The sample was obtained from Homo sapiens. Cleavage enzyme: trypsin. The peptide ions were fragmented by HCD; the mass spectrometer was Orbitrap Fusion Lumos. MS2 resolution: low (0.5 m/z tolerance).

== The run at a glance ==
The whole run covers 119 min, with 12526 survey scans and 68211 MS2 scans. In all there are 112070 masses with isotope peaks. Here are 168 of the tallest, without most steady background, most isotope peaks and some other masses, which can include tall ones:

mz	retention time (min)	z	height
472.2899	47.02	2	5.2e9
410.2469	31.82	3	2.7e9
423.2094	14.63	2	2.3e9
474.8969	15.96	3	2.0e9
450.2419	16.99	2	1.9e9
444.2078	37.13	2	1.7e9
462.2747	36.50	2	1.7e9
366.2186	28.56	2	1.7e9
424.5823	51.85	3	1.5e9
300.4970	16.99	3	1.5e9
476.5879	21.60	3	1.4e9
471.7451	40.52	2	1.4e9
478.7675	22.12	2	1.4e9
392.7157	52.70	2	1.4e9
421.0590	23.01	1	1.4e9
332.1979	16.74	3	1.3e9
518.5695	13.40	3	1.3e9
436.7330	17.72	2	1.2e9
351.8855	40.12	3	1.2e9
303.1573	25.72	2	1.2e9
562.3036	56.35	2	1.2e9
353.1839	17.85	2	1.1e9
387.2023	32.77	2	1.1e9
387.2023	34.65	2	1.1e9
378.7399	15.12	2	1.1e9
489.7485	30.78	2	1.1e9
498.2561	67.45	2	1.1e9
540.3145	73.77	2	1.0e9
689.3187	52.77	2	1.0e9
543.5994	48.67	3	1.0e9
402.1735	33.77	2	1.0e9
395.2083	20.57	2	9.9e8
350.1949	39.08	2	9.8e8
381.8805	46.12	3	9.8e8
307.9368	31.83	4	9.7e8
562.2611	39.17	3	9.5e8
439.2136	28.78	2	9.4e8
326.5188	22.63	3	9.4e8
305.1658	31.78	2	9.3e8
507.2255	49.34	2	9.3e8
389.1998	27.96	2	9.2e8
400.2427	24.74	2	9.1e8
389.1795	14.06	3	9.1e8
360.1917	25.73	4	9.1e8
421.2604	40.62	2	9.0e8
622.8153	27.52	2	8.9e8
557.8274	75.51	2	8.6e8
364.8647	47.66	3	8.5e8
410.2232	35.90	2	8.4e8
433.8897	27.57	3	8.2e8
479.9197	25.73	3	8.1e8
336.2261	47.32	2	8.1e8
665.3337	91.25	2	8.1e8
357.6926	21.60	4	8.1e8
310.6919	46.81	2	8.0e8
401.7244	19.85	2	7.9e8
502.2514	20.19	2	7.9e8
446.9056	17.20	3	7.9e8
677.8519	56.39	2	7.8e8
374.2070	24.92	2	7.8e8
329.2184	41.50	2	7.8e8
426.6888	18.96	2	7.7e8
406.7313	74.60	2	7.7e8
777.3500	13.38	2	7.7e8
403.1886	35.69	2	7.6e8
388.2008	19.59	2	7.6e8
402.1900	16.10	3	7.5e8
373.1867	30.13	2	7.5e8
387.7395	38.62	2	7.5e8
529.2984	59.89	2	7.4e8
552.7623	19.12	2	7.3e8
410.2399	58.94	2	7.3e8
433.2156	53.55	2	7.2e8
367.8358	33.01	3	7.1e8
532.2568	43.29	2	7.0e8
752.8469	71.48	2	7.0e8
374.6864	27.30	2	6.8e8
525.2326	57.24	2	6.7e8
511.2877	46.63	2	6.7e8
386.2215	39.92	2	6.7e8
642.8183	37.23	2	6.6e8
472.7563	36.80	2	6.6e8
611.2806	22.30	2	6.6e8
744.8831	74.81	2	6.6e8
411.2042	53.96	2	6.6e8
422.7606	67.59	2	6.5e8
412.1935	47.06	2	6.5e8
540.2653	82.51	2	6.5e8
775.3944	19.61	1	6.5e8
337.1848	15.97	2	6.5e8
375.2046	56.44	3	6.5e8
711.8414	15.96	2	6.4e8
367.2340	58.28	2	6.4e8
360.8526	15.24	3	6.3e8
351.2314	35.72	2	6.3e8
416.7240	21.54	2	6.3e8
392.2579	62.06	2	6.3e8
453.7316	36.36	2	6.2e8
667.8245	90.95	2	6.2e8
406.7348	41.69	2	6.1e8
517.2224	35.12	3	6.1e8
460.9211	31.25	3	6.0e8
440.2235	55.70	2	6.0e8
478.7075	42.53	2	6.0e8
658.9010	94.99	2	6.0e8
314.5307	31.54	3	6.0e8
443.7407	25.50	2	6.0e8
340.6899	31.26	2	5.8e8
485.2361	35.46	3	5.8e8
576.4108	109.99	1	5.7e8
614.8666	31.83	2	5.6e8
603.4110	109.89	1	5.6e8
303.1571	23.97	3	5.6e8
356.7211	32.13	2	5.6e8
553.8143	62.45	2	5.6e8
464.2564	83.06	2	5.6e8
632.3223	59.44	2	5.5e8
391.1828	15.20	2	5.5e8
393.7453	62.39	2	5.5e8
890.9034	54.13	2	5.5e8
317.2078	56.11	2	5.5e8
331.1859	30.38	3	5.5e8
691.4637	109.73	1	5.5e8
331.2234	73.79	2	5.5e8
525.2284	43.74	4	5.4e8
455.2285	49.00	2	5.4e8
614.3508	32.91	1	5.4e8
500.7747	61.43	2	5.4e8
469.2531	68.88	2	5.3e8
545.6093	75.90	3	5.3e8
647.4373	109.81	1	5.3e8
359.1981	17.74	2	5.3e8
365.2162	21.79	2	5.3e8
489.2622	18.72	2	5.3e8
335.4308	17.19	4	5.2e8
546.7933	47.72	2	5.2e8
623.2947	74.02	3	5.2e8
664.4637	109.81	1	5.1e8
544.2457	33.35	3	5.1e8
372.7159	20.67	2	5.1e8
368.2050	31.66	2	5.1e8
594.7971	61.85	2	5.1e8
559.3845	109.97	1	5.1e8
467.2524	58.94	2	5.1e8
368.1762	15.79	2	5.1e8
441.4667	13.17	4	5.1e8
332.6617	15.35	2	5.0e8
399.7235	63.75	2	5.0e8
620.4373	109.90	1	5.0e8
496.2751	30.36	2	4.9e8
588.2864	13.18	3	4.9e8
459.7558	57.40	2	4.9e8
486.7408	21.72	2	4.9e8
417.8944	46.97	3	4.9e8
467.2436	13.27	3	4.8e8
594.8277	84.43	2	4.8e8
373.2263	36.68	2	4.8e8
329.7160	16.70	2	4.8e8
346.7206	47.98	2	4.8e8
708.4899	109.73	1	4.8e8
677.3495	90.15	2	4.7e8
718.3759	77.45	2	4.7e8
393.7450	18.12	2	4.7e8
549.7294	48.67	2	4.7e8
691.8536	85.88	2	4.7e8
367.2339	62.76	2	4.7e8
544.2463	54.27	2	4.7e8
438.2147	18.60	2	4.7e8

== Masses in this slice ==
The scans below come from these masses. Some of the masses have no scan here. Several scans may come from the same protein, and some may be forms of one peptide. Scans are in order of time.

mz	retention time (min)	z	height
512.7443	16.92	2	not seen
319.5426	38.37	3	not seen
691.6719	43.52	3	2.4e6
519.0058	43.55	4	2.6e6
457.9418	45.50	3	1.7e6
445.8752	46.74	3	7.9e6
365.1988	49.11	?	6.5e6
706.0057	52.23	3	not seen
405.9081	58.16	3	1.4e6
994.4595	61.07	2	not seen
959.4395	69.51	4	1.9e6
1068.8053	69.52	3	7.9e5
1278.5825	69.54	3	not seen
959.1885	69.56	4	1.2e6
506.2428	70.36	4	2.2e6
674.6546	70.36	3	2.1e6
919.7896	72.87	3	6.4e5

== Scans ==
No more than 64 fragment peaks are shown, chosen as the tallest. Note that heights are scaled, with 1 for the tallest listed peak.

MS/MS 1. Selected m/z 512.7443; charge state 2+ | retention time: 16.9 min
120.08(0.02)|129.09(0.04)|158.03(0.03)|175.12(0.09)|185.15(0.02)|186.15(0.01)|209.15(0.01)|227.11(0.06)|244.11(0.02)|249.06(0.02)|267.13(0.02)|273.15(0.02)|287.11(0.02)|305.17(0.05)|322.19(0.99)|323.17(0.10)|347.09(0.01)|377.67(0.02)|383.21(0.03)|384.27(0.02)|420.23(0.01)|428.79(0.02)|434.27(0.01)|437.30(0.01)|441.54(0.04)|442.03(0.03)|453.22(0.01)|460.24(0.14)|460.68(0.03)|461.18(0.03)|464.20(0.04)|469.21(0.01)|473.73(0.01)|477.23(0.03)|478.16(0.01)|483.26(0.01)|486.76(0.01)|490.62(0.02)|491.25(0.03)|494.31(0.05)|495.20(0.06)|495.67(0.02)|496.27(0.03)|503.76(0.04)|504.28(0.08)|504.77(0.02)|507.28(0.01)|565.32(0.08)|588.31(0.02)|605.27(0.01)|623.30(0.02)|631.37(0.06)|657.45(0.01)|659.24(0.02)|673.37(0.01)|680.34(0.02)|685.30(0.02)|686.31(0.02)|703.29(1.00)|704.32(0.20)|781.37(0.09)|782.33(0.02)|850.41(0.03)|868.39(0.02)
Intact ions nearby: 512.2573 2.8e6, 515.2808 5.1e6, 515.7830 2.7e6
Fragment ions:
- y1 +R, 175.12
- y2 +F, 322.19
- y4 +QD, 565.32
- y5 +D, 680.34
- y6 +T, 781.37
- b2 +SR, 244.11
- b4 +TD, 460.24
- b5 +Q, 588.31
- b6 +D, 703.29
- b7 +F, 850.41
- y1-NH3, 158.03
- y2-NH3, 305.17
- b2-NH3, 227.11
- b6-NH3, 686.31
- p-H2O^2, 503.76
- immonium F, 120.08
- b6 iso1, 704.32
- y6 iso1, 782.33
What it could be:
1. SRTDQDFR: near certain
From: RNA-binding protein 6 (RBM6, P78332)

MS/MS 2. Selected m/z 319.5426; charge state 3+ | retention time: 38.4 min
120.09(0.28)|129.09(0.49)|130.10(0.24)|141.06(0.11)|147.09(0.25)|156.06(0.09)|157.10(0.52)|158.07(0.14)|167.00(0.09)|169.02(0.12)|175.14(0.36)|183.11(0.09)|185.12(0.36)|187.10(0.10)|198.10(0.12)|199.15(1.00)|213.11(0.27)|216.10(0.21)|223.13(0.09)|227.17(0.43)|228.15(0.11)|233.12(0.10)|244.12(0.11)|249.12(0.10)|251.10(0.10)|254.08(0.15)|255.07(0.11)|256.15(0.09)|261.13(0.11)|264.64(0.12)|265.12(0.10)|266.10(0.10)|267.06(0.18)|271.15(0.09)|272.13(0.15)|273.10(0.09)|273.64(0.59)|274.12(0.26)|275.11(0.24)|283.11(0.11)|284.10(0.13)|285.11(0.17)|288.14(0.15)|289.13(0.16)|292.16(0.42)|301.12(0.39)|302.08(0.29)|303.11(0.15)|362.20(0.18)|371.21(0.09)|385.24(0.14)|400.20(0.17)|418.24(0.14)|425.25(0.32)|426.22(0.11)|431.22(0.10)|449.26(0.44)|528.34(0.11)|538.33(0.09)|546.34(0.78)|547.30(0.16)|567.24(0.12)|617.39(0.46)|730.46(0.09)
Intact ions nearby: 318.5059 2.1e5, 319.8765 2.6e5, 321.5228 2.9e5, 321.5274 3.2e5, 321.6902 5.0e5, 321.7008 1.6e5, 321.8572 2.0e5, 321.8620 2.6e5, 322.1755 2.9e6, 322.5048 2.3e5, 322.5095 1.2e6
Fragment ions:
- y1 +K, 147.09
- y3 +SK, 362.20
- y4 +S, 449.26
- y5 +P, 546.34
- y5^2, 273.64
- y6 +A, 617.39
- y7 +L, 730.46
- b2 +LL, 227.17
- y1-H2O, 129.09
- a2, 199.15
- y5 iso1, 547.30
What it could be:
1. LLLAPSSKK: near certain
From: Helicase MOV-10 (MOV10, Q9HCE1)

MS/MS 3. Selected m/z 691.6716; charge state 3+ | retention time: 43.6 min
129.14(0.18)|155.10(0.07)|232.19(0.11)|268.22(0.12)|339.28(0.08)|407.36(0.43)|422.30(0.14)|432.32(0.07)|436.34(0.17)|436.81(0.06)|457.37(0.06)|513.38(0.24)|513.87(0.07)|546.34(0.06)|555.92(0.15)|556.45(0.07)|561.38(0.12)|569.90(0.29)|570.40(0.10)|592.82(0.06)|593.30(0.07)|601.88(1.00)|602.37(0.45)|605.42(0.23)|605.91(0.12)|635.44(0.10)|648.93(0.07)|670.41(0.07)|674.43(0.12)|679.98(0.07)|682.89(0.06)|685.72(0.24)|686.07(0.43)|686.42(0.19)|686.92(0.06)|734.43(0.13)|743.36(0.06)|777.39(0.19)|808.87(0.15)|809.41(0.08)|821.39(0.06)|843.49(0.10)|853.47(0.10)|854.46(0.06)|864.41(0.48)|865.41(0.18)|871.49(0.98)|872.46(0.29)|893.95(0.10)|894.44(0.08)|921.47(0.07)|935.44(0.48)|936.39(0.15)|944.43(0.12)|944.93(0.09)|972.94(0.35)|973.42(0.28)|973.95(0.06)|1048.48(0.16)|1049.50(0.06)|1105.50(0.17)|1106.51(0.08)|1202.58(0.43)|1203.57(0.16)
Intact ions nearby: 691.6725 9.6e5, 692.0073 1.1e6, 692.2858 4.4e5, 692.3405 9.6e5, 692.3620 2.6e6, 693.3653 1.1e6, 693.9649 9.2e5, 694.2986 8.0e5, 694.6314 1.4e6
Fragment ions:
- y2 +GR, 232.19
- y4 +AE, 432.32
- y5 +E, 561.38
- y7 +SE, 777.39
- y8 +S, 864.41
- y9 +A, 935.44
- y10 +L, 1048.48
- y11 +G, 1105.50
- y12 +P, 1202.58
- y12^2, 601.88
- y13^2 +H, 670.41
- y16^2 +GYG, 808.87
- y18^2 +GL, 893.95
- y19^2 +T, 944.43
- y20^2 +G, 972.94
- b5, 457.37
- b7^2 +GY, 339.28
- b8 +G, 734.43
- b9 +H, 871.49
- b9^2, 436.34
- b11^2 +PG, 513.38
- b12^2 +L, 569.90
- b13^2 +A, 605.42
- b14^2 +S, 648.93
- b17^2 +SEE, 821.39
- b19^2 +AE, 921.47
- y12-H2O^2, 592.82
- b9-H2O, 853.47
- a9, 843.49
- p-H2O^3, 686.07
- b9 iso1, 872.46
- y9 iso1, 936.39
- y10 iso1, 1049.50
- y11 iso1, 1106.51
- y12 iso1, 1203.57
What it could be:
1. KGTGLGYGHPGLASSEEAEGR: near certain
From: RNA-binding protein 6 (RBM6, P78332)

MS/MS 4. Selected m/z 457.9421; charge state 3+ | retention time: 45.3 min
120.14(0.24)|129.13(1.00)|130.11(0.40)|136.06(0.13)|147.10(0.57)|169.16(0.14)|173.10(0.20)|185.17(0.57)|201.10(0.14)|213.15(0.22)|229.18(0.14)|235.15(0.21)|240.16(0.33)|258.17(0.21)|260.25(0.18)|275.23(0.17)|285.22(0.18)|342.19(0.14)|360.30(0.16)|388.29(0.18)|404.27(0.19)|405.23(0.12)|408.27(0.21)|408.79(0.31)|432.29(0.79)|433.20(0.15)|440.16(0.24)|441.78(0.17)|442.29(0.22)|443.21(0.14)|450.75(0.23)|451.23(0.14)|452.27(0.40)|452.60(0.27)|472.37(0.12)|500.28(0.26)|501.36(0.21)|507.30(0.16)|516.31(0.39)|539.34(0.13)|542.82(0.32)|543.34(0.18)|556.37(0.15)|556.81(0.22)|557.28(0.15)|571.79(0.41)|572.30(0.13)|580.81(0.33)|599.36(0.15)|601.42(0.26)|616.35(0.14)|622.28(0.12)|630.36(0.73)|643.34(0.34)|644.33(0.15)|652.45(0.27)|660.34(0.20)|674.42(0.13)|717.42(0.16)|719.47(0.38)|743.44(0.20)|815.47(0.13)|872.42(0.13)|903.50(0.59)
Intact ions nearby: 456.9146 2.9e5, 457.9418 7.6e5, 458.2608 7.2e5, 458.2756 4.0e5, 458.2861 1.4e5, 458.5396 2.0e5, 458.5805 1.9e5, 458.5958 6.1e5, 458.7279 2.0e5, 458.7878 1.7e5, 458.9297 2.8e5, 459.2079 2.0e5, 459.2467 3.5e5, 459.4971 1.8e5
Fragment ions:
- y1 +K, 147.10
- y2 +I, 260.25
- y4 +VL, 472.37
- y5 +E, 601.42
- b2 +RQ, 285.22
- b3 +F, 432.29
- b5 +PN, 643.34
- b7^2 +KE, 450.75
- b8^2 +V, 500.28
- b9^2 +L, 556.81
- a3, 404.27
- a1 or y1-H2O, 129.13
- p-H2O^3, 452.27
- immonium F, 120.14
- b3 iso1, 433.20
- b5 iso1, 644.33
What it could be:
1. RQFPNKEVLIK: near certain
From: RNA-binding protein 6 (RBM6, P78332)

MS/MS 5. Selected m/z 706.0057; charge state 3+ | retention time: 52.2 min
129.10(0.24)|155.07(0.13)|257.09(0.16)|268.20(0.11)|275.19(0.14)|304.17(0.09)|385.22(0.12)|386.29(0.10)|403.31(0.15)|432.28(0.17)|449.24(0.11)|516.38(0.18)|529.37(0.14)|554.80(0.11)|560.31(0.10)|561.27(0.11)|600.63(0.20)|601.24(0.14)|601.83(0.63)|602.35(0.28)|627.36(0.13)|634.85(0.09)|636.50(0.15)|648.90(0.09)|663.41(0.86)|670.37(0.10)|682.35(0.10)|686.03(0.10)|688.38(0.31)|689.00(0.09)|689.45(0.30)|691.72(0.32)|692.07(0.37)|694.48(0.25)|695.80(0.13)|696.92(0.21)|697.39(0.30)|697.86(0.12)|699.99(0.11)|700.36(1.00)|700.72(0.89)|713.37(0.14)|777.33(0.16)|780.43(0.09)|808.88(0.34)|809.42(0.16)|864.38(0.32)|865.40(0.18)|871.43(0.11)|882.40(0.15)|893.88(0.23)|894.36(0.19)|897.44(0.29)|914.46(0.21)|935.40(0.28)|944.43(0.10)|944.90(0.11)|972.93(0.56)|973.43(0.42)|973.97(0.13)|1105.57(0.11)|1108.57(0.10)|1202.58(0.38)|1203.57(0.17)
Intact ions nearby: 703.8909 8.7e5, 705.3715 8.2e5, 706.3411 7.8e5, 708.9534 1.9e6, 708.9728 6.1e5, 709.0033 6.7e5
Fragment ions:
- y4, 432.28
- y5 +E, 561.27
- y8 +SSE, 864.38
- y9 +A, 935.40
- y11 +GL, 1105.57
- y12 +P, 1202.58
- y12^2, 601.83
- y15^2 +YGH, 780.43
- y16^2 +G, 808.88
- y18^2 +GL, 893.88
- y19^2 +T, 944.90
- y20^2 +G, 972.93
- b9, 914.46
- b9-NH3, 897.44
- y13^2 or b14^2, 670.37
- y7 or b8, 777.33
- p-H2O^3, 700.36
- y12 iso1, 1203.57
What it could be:
1. (carb)-KGTGLGYGHPGLASSEEAEGR: toss-up
2. K(carb)GTGLGYGHPGLASSEEAEGR: long shot
From: RNA-binding protein 6 (RBM6, P78332), if the peptide is right

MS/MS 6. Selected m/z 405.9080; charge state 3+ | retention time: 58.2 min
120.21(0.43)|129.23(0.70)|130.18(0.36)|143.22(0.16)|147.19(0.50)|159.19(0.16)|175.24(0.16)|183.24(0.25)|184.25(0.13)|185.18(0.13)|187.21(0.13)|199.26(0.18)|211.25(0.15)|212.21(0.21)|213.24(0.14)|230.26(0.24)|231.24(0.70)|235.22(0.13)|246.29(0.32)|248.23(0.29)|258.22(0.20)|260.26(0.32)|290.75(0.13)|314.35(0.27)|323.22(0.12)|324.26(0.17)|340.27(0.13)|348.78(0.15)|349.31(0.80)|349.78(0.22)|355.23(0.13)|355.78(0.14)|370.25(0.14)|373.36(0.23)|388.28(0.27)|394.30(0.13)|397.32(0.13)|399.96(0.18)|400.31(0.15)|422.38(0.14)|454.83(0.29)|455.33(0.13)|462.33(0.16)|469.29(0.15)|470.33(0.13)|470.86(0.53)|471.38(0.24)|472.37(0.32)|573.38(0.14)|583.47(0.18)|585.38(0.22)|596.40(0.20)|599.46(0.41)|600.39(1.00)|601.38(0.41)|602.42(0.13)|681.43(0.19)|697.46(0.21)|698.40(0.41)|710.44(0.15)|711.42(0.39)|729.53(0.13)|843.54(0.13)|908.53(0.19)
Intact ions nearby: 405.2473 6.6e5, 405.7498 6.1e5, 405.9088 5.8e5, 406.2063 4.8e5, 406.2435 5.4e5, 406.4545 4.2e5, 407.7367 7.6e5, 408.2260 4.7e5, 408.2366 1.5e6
Compared with scan 4, this peptide measures about 156.10 Da lighter. Shared peaks include that scan's y1, y2 and y4.
Fragment ions:
- y1 +K, 147.19
- y2 +I, 260.26
- y3 +L, 373.36
- y4 +V, 472.37
- y6 +KE, 729.53
- y8^2 +PN, 470.86
- y1-H2O, 129.23
- y4-NH3, 455.33
- b2-H2O, 258.22
- b3-H2O, 355.23
- b4-H2O, 469.29
- a2, 248.23
- y3^2 or b3^2, 187.21
- b7^2 or y7^2, 422.38
- y7 or b7, 843.54
- p-H2O^3, 399.96
- immonium F, 120.21
What it could be:
1. QFPNKEVLIK: near certain
From: RNA-binding protein 6 (RBM6, P78332)

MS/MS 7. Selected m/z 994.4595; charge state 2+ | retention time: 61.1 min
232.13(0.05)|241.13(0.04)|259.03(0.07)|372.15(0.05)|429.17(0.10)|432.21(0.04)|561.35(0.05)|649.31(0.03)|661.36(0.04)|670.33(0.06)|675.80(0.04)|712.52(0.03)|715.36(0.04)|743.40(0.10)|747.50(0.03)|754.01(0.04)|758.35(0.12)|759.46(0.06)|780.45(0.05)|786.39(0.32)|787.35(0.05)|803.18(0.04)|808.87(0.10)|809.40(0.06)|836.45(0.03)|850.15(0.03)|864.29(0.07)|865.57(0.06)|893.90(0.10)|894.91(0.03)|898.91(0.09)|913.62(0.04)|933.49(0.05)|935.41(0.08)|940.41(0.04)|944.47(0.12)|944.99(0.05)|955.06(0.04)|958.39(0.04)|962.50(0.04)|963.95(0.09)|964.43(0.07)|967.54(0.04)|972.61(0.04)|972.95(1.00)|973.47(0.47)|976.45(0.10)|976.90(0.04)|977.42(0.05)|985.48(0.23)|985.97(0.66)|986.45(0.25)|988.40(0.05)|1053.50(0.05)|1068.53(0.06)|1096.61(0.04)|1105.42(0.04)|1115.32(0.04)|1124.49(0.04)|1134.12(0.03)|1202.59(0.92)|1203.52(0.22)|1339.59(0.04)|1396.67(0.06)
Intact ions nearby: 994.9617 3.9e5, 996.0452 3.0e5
Relative to scan 3, the neutral mass is about 85.09 Da lighter. Recurring here: scan 3's y8, y9, y11, y12, y13^2, y16^2, y18^2 and y19^2. Moved by the same mass: that scan's b5 to 372.15 (b4 here), b8 to 649.31 (b7 here), b9 to 786.39 (b8 here).
Fragment ions:
- y2 +GR, 232.13
- y4 +AE, 432.21
- y5 +E, 561.35
- y8 +SSE, 864.29
- y9 +A, 935.41
- y11 +GL, 1105.42
- y12 +P, 1202.59
- y13 +H, 1339.59
- y13^2, 670.33
- y14 +G, 1396.67
- y15^2 +Y, 780.45
- y16^2 +G, 808.87
- y18^2 +GL, 893.90
- y19^2 +T, 944.47
- b3 +(carb)-GTG, 259.03
- b4 +L, 372.15
- b5 +G, 429.17
- b7 +YG, 649.31
- b8 +H, 786.39
- b10 +PG, 940.41
- b11 +L, 1053.50
- b12 +A, 1124.49
- b3-H2O, 241.13
- a8, 758.35
- a12, 1096.61
- p-H2O^2, 985.48
- p-NH3^2, 986.45
- b8 iso1, 787.35
- y12 iso1, 1203.52
What it could be:
1. (carb)-GTGLGYGHPGLASSEEAEGR: very likely
From: RNA-binding protein 6 (RBM6, P78332)

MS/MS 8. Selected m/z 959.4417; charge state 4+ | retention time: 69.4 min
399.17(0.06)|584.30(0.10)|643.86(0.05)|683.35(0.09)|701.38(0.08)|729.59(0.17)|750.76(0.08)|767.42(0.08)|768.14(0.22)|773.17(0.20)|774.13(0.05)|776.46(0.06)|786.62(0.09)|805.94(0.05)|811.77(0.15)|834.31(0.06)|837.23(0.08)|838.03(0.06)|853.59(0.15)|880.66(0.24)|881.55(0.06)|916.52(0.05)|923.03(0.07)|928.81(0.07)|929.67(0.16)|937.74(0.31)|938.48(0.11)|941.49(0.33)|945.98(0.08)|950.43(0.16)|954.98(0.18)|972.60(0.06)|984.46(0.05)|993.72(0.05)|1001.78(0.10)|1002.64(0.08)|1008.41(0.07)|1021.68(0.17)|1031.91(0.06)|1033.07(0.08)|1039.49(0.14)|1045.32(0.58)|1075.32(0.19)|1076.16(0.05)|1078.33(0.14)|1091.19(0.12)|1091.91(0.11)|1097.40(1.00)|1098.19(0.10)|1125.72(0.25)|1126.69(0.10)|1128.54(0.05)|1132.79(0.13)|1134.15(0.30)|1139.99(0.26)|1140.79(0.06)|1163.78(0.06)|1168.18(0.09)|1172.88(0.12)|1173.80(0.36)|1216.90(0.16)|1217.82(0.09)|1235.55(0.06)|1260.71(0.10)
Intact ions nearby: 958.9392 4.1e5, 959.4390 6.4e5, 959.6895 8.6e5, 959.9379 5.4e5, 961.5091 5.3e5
Fragment ions:
- y13^2, 729.59
- y15^2 +QS, 837.23
- y16^2 +S, 880.66
- y17^2 +N, 937.74
- y18^2 +Q, 1001.78
- y19^2 +F, 1075.32
- y20^2 +D, 1132.79
- y21^2 +A, 1168.18
- y22^2 +P, 1216.90
- y22^3, 811.77
- b17^2, 916.52
- b4-H2O, 399.17
- b7-H2O, 683.35
- b6-H2O or b11-H2O^2, 584.30
- y14^2 or y21-H2O^3, 773.17
What it could be:
1. EGETQGVAFEHESPADFQNSQSPVQDQDKSQLSGR isolated at M+2: likely
2. EGETQGVAFEHESPADFQNSQSPVQDQDKSQ(deam)LSGR isolated at M+1: long shot
3. EGETQGVAFEHESPADFQN(deam)SQSPVQDQDKSQLSGR isolated at M+1: long shot
From: RNA-binding protein 6 (RBM6, P78332)

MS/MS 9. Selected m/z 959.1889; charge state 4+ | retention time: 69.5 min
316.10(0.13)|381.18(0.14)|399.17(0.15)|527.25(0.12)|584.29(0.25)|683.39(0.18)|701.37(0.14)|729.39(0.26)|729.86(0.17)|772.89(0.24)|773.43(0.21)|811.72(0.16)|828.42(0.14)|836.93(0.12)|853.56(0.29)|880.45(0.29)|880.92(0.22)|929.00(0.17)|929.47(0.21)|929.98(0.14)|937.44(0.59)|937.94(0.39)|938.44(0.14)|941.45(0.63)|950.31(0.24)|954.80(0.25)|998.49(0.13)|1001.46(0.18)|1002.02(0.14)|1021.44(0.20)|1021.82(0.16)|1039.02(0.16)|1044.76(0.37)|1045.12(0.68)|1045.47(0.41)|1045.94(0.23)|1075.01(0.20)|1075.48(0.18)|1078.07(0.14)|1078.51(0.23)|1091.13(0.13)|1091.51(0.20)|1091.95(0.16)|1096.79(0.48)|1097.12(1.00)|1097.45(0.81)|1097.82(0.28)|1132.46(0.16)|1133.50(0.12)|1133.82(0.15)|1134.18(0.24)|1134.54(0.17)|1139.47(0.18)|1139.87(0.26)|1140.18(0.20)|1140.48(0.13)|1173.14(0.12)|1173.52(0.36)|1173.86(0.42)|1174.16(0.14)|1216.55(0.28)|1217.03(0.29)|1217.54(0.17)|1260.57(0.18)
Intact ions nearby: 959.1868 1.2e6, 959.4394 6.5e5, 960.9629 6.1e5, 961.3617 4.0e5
Fragment ions:
- y13^2, 729.39
- y15^2 +QS, 836.93
- y16^2 +S, 880.45
- y17^2 +N, 937.44
- y19^2 +FQ, 1075.01
- y20^2 +D, 1132.46
- y22^2 +PA, 1217.03
- y22^3, 811.72
- y23^2 +S, 1260.57
- y27^3, 1021.44
- y28^3 +A, 1045.12
- y29^3 +V, 1078.07
- y30^3 +G, 1097.12
- y31^3 +Q, 1139.87
- y32^3 +T, 1173.52
- b3 +EGE, 316.10
- b4-H2O, 399.17
- b5-H2O, 527.25
- b7-H2O, 683.39
- b6-H2O or b11-H2O^2, 584.29
- b7 or b13^2, 701.37
- y18^2 or y9-NH3, 1001.46
What it could be:
1. EGETQGVAFEHESPADFQNSQSPVQDQDKSQLSGR isolated at M+1: very likely
From: RNA-binding protein 6 (RBM6, P78332)

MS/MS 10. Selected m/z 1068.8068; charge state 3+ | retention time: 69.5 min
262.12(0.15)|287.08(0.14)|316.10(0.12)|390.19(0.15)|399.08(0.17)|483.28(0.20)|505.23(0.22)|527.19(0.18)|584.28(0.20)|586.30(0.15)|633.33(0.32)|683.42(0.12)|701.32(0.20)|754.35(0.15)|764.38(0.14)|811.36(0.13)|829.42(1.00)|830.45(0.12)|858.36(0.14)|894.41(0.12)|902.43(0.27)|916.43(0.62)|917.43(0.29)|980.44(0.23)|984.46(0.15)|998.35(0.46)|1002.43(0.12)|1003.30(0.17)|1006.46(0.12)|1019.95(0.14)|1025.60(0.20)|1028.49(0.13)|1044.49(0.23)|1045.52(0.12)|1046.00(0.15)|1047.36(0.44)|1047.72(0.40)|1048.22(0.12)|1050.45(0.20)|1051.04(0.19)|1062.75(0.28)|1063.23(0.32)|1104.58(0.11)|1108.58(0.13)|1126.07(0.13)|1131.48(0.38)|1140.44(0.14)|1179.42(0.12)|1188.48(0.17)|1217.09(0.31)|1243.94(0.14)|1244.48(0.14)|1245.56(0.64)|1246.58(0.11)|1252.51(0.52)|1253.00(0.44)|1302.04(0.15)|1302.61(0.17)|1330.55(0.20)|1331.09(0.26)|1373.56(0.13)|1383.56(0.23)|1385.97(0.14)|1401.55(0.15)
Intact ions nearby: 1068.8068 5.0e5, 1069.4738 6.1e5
Fragment ions:
- y2 +DK, 262.12
- y3 +Q, 390.19
- y4 +D, 505.23
- y5 +Q, 633.33
- y7 +PV, 829.42
- y8 +S, 916.43
- y9 +Q, 1044.49
- y10 +S, 1131.48
- y11 +N, 1245.56
- y21^2, 1217.09
- y22^2 +A, 1252.51
- y23^2 +V, 1302.04
- y24^2 +G, 1331.09
- b3 +EGE, 316.10
- b7, 701.32
- b13, 1401.55
- b18^2, 980.44
- b22^2, 1188.48
- y7-H2O, 811.36
- b4-H2O, 399.08
- b5-H2O, 527.19
- b8-H2O, 754.35
- b13-H2O, 1383.56
- b19-H2O^2, 1028.49
- b6-H2O or b11-H2O^2, 584.28
- y16^2 or b9-NH3, 902.43
- y12 or a13, 1373.56
- y7 iso1, 830.45
- y8 iso1, 917.43
- y9 iso1, 1045.52
- y11 iso1, 1246.58
What it could be:
1. EGETQGVAFEHESPADFQNSQSPVQDQDK: near certain
From: RNA-binding protein 6 (RBM6, P78332)

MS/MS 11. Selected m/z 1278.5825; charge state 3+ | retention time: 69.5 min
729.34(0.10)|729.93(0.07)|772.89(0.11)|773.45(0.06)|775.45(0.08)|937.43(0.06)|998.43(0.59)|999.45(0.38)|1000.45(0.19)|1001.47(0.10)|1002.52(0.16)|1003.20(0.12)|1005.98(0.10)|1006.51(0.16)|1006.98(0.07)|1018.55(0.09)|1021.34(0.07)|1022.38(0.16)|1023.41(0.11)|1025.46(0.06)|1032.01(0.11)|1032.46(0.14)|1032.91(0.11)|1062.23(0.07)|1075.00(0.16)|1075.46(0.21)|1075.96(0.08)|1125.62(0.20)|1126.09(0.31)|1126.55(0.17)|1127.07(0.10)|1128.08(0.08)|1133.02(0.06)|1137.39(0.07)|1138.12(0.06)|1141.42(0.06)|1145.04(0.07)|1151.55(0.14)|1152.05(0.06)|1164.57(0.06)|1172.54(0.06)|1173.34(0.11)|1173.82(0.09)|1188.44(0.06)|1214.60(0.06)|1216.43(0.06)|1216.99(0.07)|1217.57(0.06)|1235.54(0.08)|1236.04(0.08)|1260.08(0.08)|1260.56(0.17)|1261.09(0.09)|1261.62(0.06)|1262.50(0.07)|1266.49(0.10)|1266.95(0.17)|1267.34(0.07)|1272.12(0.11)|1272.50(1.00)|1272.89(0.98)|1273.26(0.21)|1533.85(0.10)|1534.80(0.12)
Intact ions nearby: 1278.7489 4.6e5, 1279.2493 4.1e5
Fragment ions:
- y7, 775.45
- y9 +QD, 1018.55
- y13^2, 729.34
- y14^2 +S, 772.89
- y17^2 +NSQ, 937.43
- y19^2 +FQ, 1075.46
- y23^2, 1260.56
- y27^3, 1021.34
- y32^3, 1173.34
- b21^2, 1145.04
- b22^2 +S, 1188.44
- p-H2O^3, 1272.50
What it could be:
1. EGETQGVAFEHESPADFQNSQSPVQDQDKSQLSGR isolated at M+1: very likely
From: RNA-binding protein 6 (RBM6, P78332)

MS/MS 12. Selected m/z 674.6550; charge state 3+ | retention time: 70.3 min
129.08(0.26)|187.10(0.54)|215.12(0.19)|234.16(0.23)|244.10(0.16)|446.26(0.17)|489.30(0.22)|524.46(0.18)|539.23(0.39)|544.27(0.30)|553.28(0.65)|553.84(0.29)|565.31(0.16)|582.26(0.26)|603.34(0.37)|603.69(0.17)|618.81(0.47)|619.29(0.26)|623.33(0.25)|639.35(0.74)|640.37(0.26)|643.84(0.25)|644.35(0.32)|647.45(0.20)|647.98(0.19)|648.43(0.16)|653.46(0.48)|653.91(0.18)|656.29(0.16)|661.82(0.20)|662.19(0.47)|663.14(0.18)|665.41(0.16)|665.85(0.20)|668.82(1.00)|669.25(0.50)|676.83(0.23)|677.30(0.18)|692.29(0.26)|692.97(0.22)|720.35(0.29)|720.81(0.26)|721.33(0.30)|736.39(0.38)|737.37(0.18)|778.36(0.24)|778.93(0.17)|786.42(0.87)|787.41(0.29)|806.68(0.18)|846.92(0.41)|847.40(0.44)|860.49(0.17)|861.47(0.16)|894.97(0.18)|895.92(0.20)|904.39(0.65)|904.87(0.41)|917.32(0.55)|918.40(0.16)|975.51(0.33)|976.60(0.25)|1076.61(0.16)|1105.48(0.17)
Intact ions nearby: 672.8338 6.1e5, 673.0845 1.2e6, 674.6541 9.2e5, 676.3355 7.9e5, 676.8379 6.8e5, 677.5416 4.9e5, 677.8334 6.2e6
Fragment ions:
- y2 +SK, 234.16
- y5 +YGQ, 582.26
- y6 +G, 639.35
- y7 +F, 786.42
- y8 +M, 917.32
- y12^2, 643.84
- y14^2 +RL, 778.36
- y15^2 +H, 847.40
- y16^2 +D, 904.39
- y16^3, 603.34
- b2 +DV, 215.12
- b5 +DHR, 623.33
- b6 +L, 736.39
- b9^2 +PGS, 489.30
- b10 +Q, 1105.48
- b10^2, 553.28
- b11^2 +M, 618.81
- b12^2 +F, 692.29
- b13^2 +G, 721.33
- b16^2 +YGQ, 894.97
- y1-H2O, 129.08
- a2, 187.10
- y5-NH3 or y15^3, 565.31
- p-H2O^3, 668.82
- y6 iso1, 640.37
- b6 iso1, 737.37
- y7 iso1, 787.41
- y8 iso1, 918.40
What it could be:
1. DVDHRLPGSQMFGYGQSK: near certain
From: RNA-binding protein 6 (RBM6, P78332)

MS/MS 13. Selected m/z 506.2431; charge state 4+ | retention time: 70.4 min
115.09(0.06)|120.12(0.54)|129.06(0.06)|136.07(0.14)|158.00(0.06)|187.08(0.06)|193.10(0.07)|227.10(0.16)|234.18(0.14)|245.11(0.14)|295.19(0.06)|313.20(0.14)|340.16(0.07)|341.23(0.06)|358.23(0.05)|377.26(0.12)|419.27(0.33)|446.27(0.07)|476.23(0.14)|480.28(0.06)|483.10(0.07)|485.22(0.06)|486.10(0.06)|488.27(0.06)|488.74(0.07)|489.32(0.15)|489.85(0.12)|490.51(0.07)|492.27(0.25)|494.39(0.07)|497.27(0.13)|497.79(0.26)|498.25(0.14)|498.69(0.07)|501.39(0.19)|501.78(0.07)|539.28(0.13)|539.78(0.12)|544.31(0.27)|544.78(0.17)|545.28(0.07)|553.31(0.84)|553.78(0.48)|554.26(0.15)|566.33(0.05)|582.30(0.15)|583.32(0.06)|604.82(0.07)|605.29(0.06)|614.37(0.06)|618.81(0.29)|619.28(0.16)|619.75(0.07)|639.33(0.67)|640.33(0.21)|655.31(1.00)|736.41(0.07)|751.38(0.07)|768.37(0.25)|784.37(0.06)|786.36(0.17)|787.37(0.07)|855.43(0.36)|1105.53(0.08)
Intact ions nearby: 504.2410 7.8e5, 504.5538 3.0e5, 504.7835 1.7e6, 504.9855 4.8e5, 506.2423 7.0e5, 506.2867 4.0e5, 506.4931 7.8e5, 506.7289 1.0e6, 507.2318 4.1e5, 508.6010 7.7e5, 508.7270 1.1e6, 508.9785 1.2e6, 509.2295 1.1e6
The same neutral mass as scan 12, at another charge and at about the same time. The peaks in common include that scan's b9^2, b10, b10^2, b11^2, y2, y5, y6 and y7.
Fragment ions:
- y2 +SK, 234.18
- y4 +GQ, 419.27
- y5 +Y, 582.30
- y6 +G, 639.33
- y7 +F, 786.36
- b6, 736.41
- b9^2 +PGS, 489.32
- b10 +Q, 1105.53
- b10^2, 553.31
- b11^2 +M, 618.81
- y1-H2O, 129.06
- y7-H2O, 768.37
- b5-H2O, 605.29
- b9-H2O^2, 480.28
- b10-H2O^2, 544.31
- a2, 187.08
- p-H2O^4, 501.78
- immonium F, 120.12
- immonium Y, 136.07
- y5 iso1, 583.32
- y6 iso1, 640.33
- y7 iso1, 787.37
What it could be:
1. DVDHRLPGSQMFGYGQSK: near certain
From: RNA-binding protein 6 (RBM6, P78332)

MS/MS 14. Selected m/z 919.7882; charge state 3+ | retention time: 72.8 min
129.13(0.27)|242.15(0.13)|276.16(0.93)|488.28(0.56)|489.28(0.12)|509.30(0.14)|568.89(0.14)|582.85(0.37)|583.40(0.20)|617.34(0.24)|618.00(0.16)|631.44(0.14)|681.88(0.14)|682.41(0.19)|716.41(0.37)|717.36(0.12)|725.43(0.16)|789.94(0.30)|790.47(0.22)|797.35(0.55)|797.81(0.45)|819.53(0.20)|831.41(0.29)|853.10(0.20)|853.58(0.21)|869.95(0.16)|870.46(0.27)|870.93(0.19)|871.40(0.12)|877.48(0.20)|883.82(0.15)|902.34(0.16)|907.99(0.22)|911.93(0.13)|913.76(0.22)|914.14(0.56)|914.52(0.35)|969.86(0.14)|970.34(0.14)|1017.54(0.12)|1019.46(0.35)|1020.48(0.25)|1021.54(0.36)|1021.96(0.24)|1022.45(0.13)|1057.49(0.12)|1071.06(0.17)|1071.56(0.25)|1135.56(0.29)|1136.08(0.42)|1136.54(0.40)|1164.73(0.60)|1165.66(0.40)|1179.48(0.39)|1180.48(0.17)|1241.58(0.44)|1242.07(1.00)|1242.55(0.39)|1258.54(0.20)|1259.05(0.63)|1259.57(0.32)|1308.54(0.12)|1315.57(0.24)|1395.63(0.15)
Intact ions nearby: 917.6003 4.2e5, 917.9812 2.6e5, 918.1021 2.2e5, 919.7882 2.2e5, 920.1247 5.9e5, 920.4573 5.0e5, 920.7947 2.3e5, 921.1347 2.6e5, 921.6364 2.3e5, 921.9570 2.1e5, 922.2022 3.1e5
Fragment ions:
- y2 +TR, 276.16
- y4 +PD, 488.28
- y5 +E, 617.34
- y6 +V, 716.41
- y7 +D, 831.41
- y9 +TS, 1019.46
- y10 +C(cam), 1179.48
- y11 +E, 1308.54
- y12 +S, 1395.63
- y14^2 +PT, 797.35
- y15^2 +F, 870.93
- y17^2 +PT, 969.86
- y23^2, 1259.05
- y24^2 +L, 1315.57
- y24^3, 877.48
- b2 +KL, 242.15
- b8, 819.53
- b10^2 +PT, 509.30
- b11 +F, 1164.73
- b11^2, 582.85
- b12^2 +P, 631.44
- b13^2 +T, 681.88
- b14^2 +S, 725.43
- b16^2 +EC(cam), 869.95
- b19^2 +TSD, 1021.54
- b20^2 +V, 1071.06
- b21^2 +E, 1135.56
- b23^2 +PD, 1242.07
- b15^2 or b22^3, 789.94
- b10 or y18-H2O^2, 1017.54
- p-H2O^3, 914.14
- y4 iso1, 489.28
- y6 iso1, 717.36
- y9 iso1, 1020.48
- b11 iso1, 1165.66
- y10 iso1, 1180.48
What it could be:
1. KLGPGRPLPTFPTSEC(cam)TSDVEPDTR: near certain
From: ATP-dependent RNA helicase DDX54 (DDX54, Q8TDD1)

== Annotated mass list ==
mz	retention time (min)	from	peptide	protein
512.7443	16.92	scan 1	SRTDQDFR	RBM6
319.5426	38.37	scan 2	LLLAPSSKK	MOV10
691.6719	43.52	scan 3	KGTGLGYGHPGLASSEEAEGR	RBM6
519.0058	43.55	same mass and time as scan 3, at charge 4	KGTGLGYGHPGLASSEEAEGR	RBM6
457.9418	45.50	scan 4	RQFPNKEVLIK	RBM6
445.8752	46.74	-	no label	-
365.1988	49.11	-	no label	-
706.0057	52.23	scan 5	(carb)-KGTGLGYGHPGLASSEEAEGR (only a guess)	RBM6, if the peptide is right
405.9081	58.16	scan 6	QFPNKEVLIK	RBM6
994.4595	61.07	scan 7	(carb)-GTGLGYGHPGLASSEEAEGR	RBM6
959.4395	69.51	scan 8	EGETQGVAFEHESPADFQNSQSPVQDQDKSQLSGR isolated at M+2 (uncertain)	RBM6
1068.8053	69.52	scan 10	EGETQGVAFEHESPADFQNSQSPVQDQDK	RBM6
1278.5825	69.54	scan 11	EGETQGVAFEHESPADFQNSQSPVQDQDKSQLSGR isolated at M+1	RBM6
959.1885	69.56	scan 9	EGETQGVAFEHESPADFQNSQSPVQDQDKSQLSGR isolated at M+1	RBM6
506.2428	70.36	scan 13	DVDHRLPGSQMFGYGQSK	RBM6
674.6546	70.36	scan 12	DVDHRLPGSQMFGYGQSK	RBM6
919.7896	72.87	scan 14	KLGPGRPLPTFPTSEC(cam)TSDVEPDTR	DDX54

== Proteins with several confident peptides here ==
- Scans 1, 3, 4, 6, 7, 8, 9, 10, 11, 12 and 13: 8 peptides of RNA-binding protein 6 (RBM6, P78332). These scans cover residues 263-270, 341-375, 408-425, 962-972 and 1066-1086 of its 1123 residues. Scan 5 may belong here too.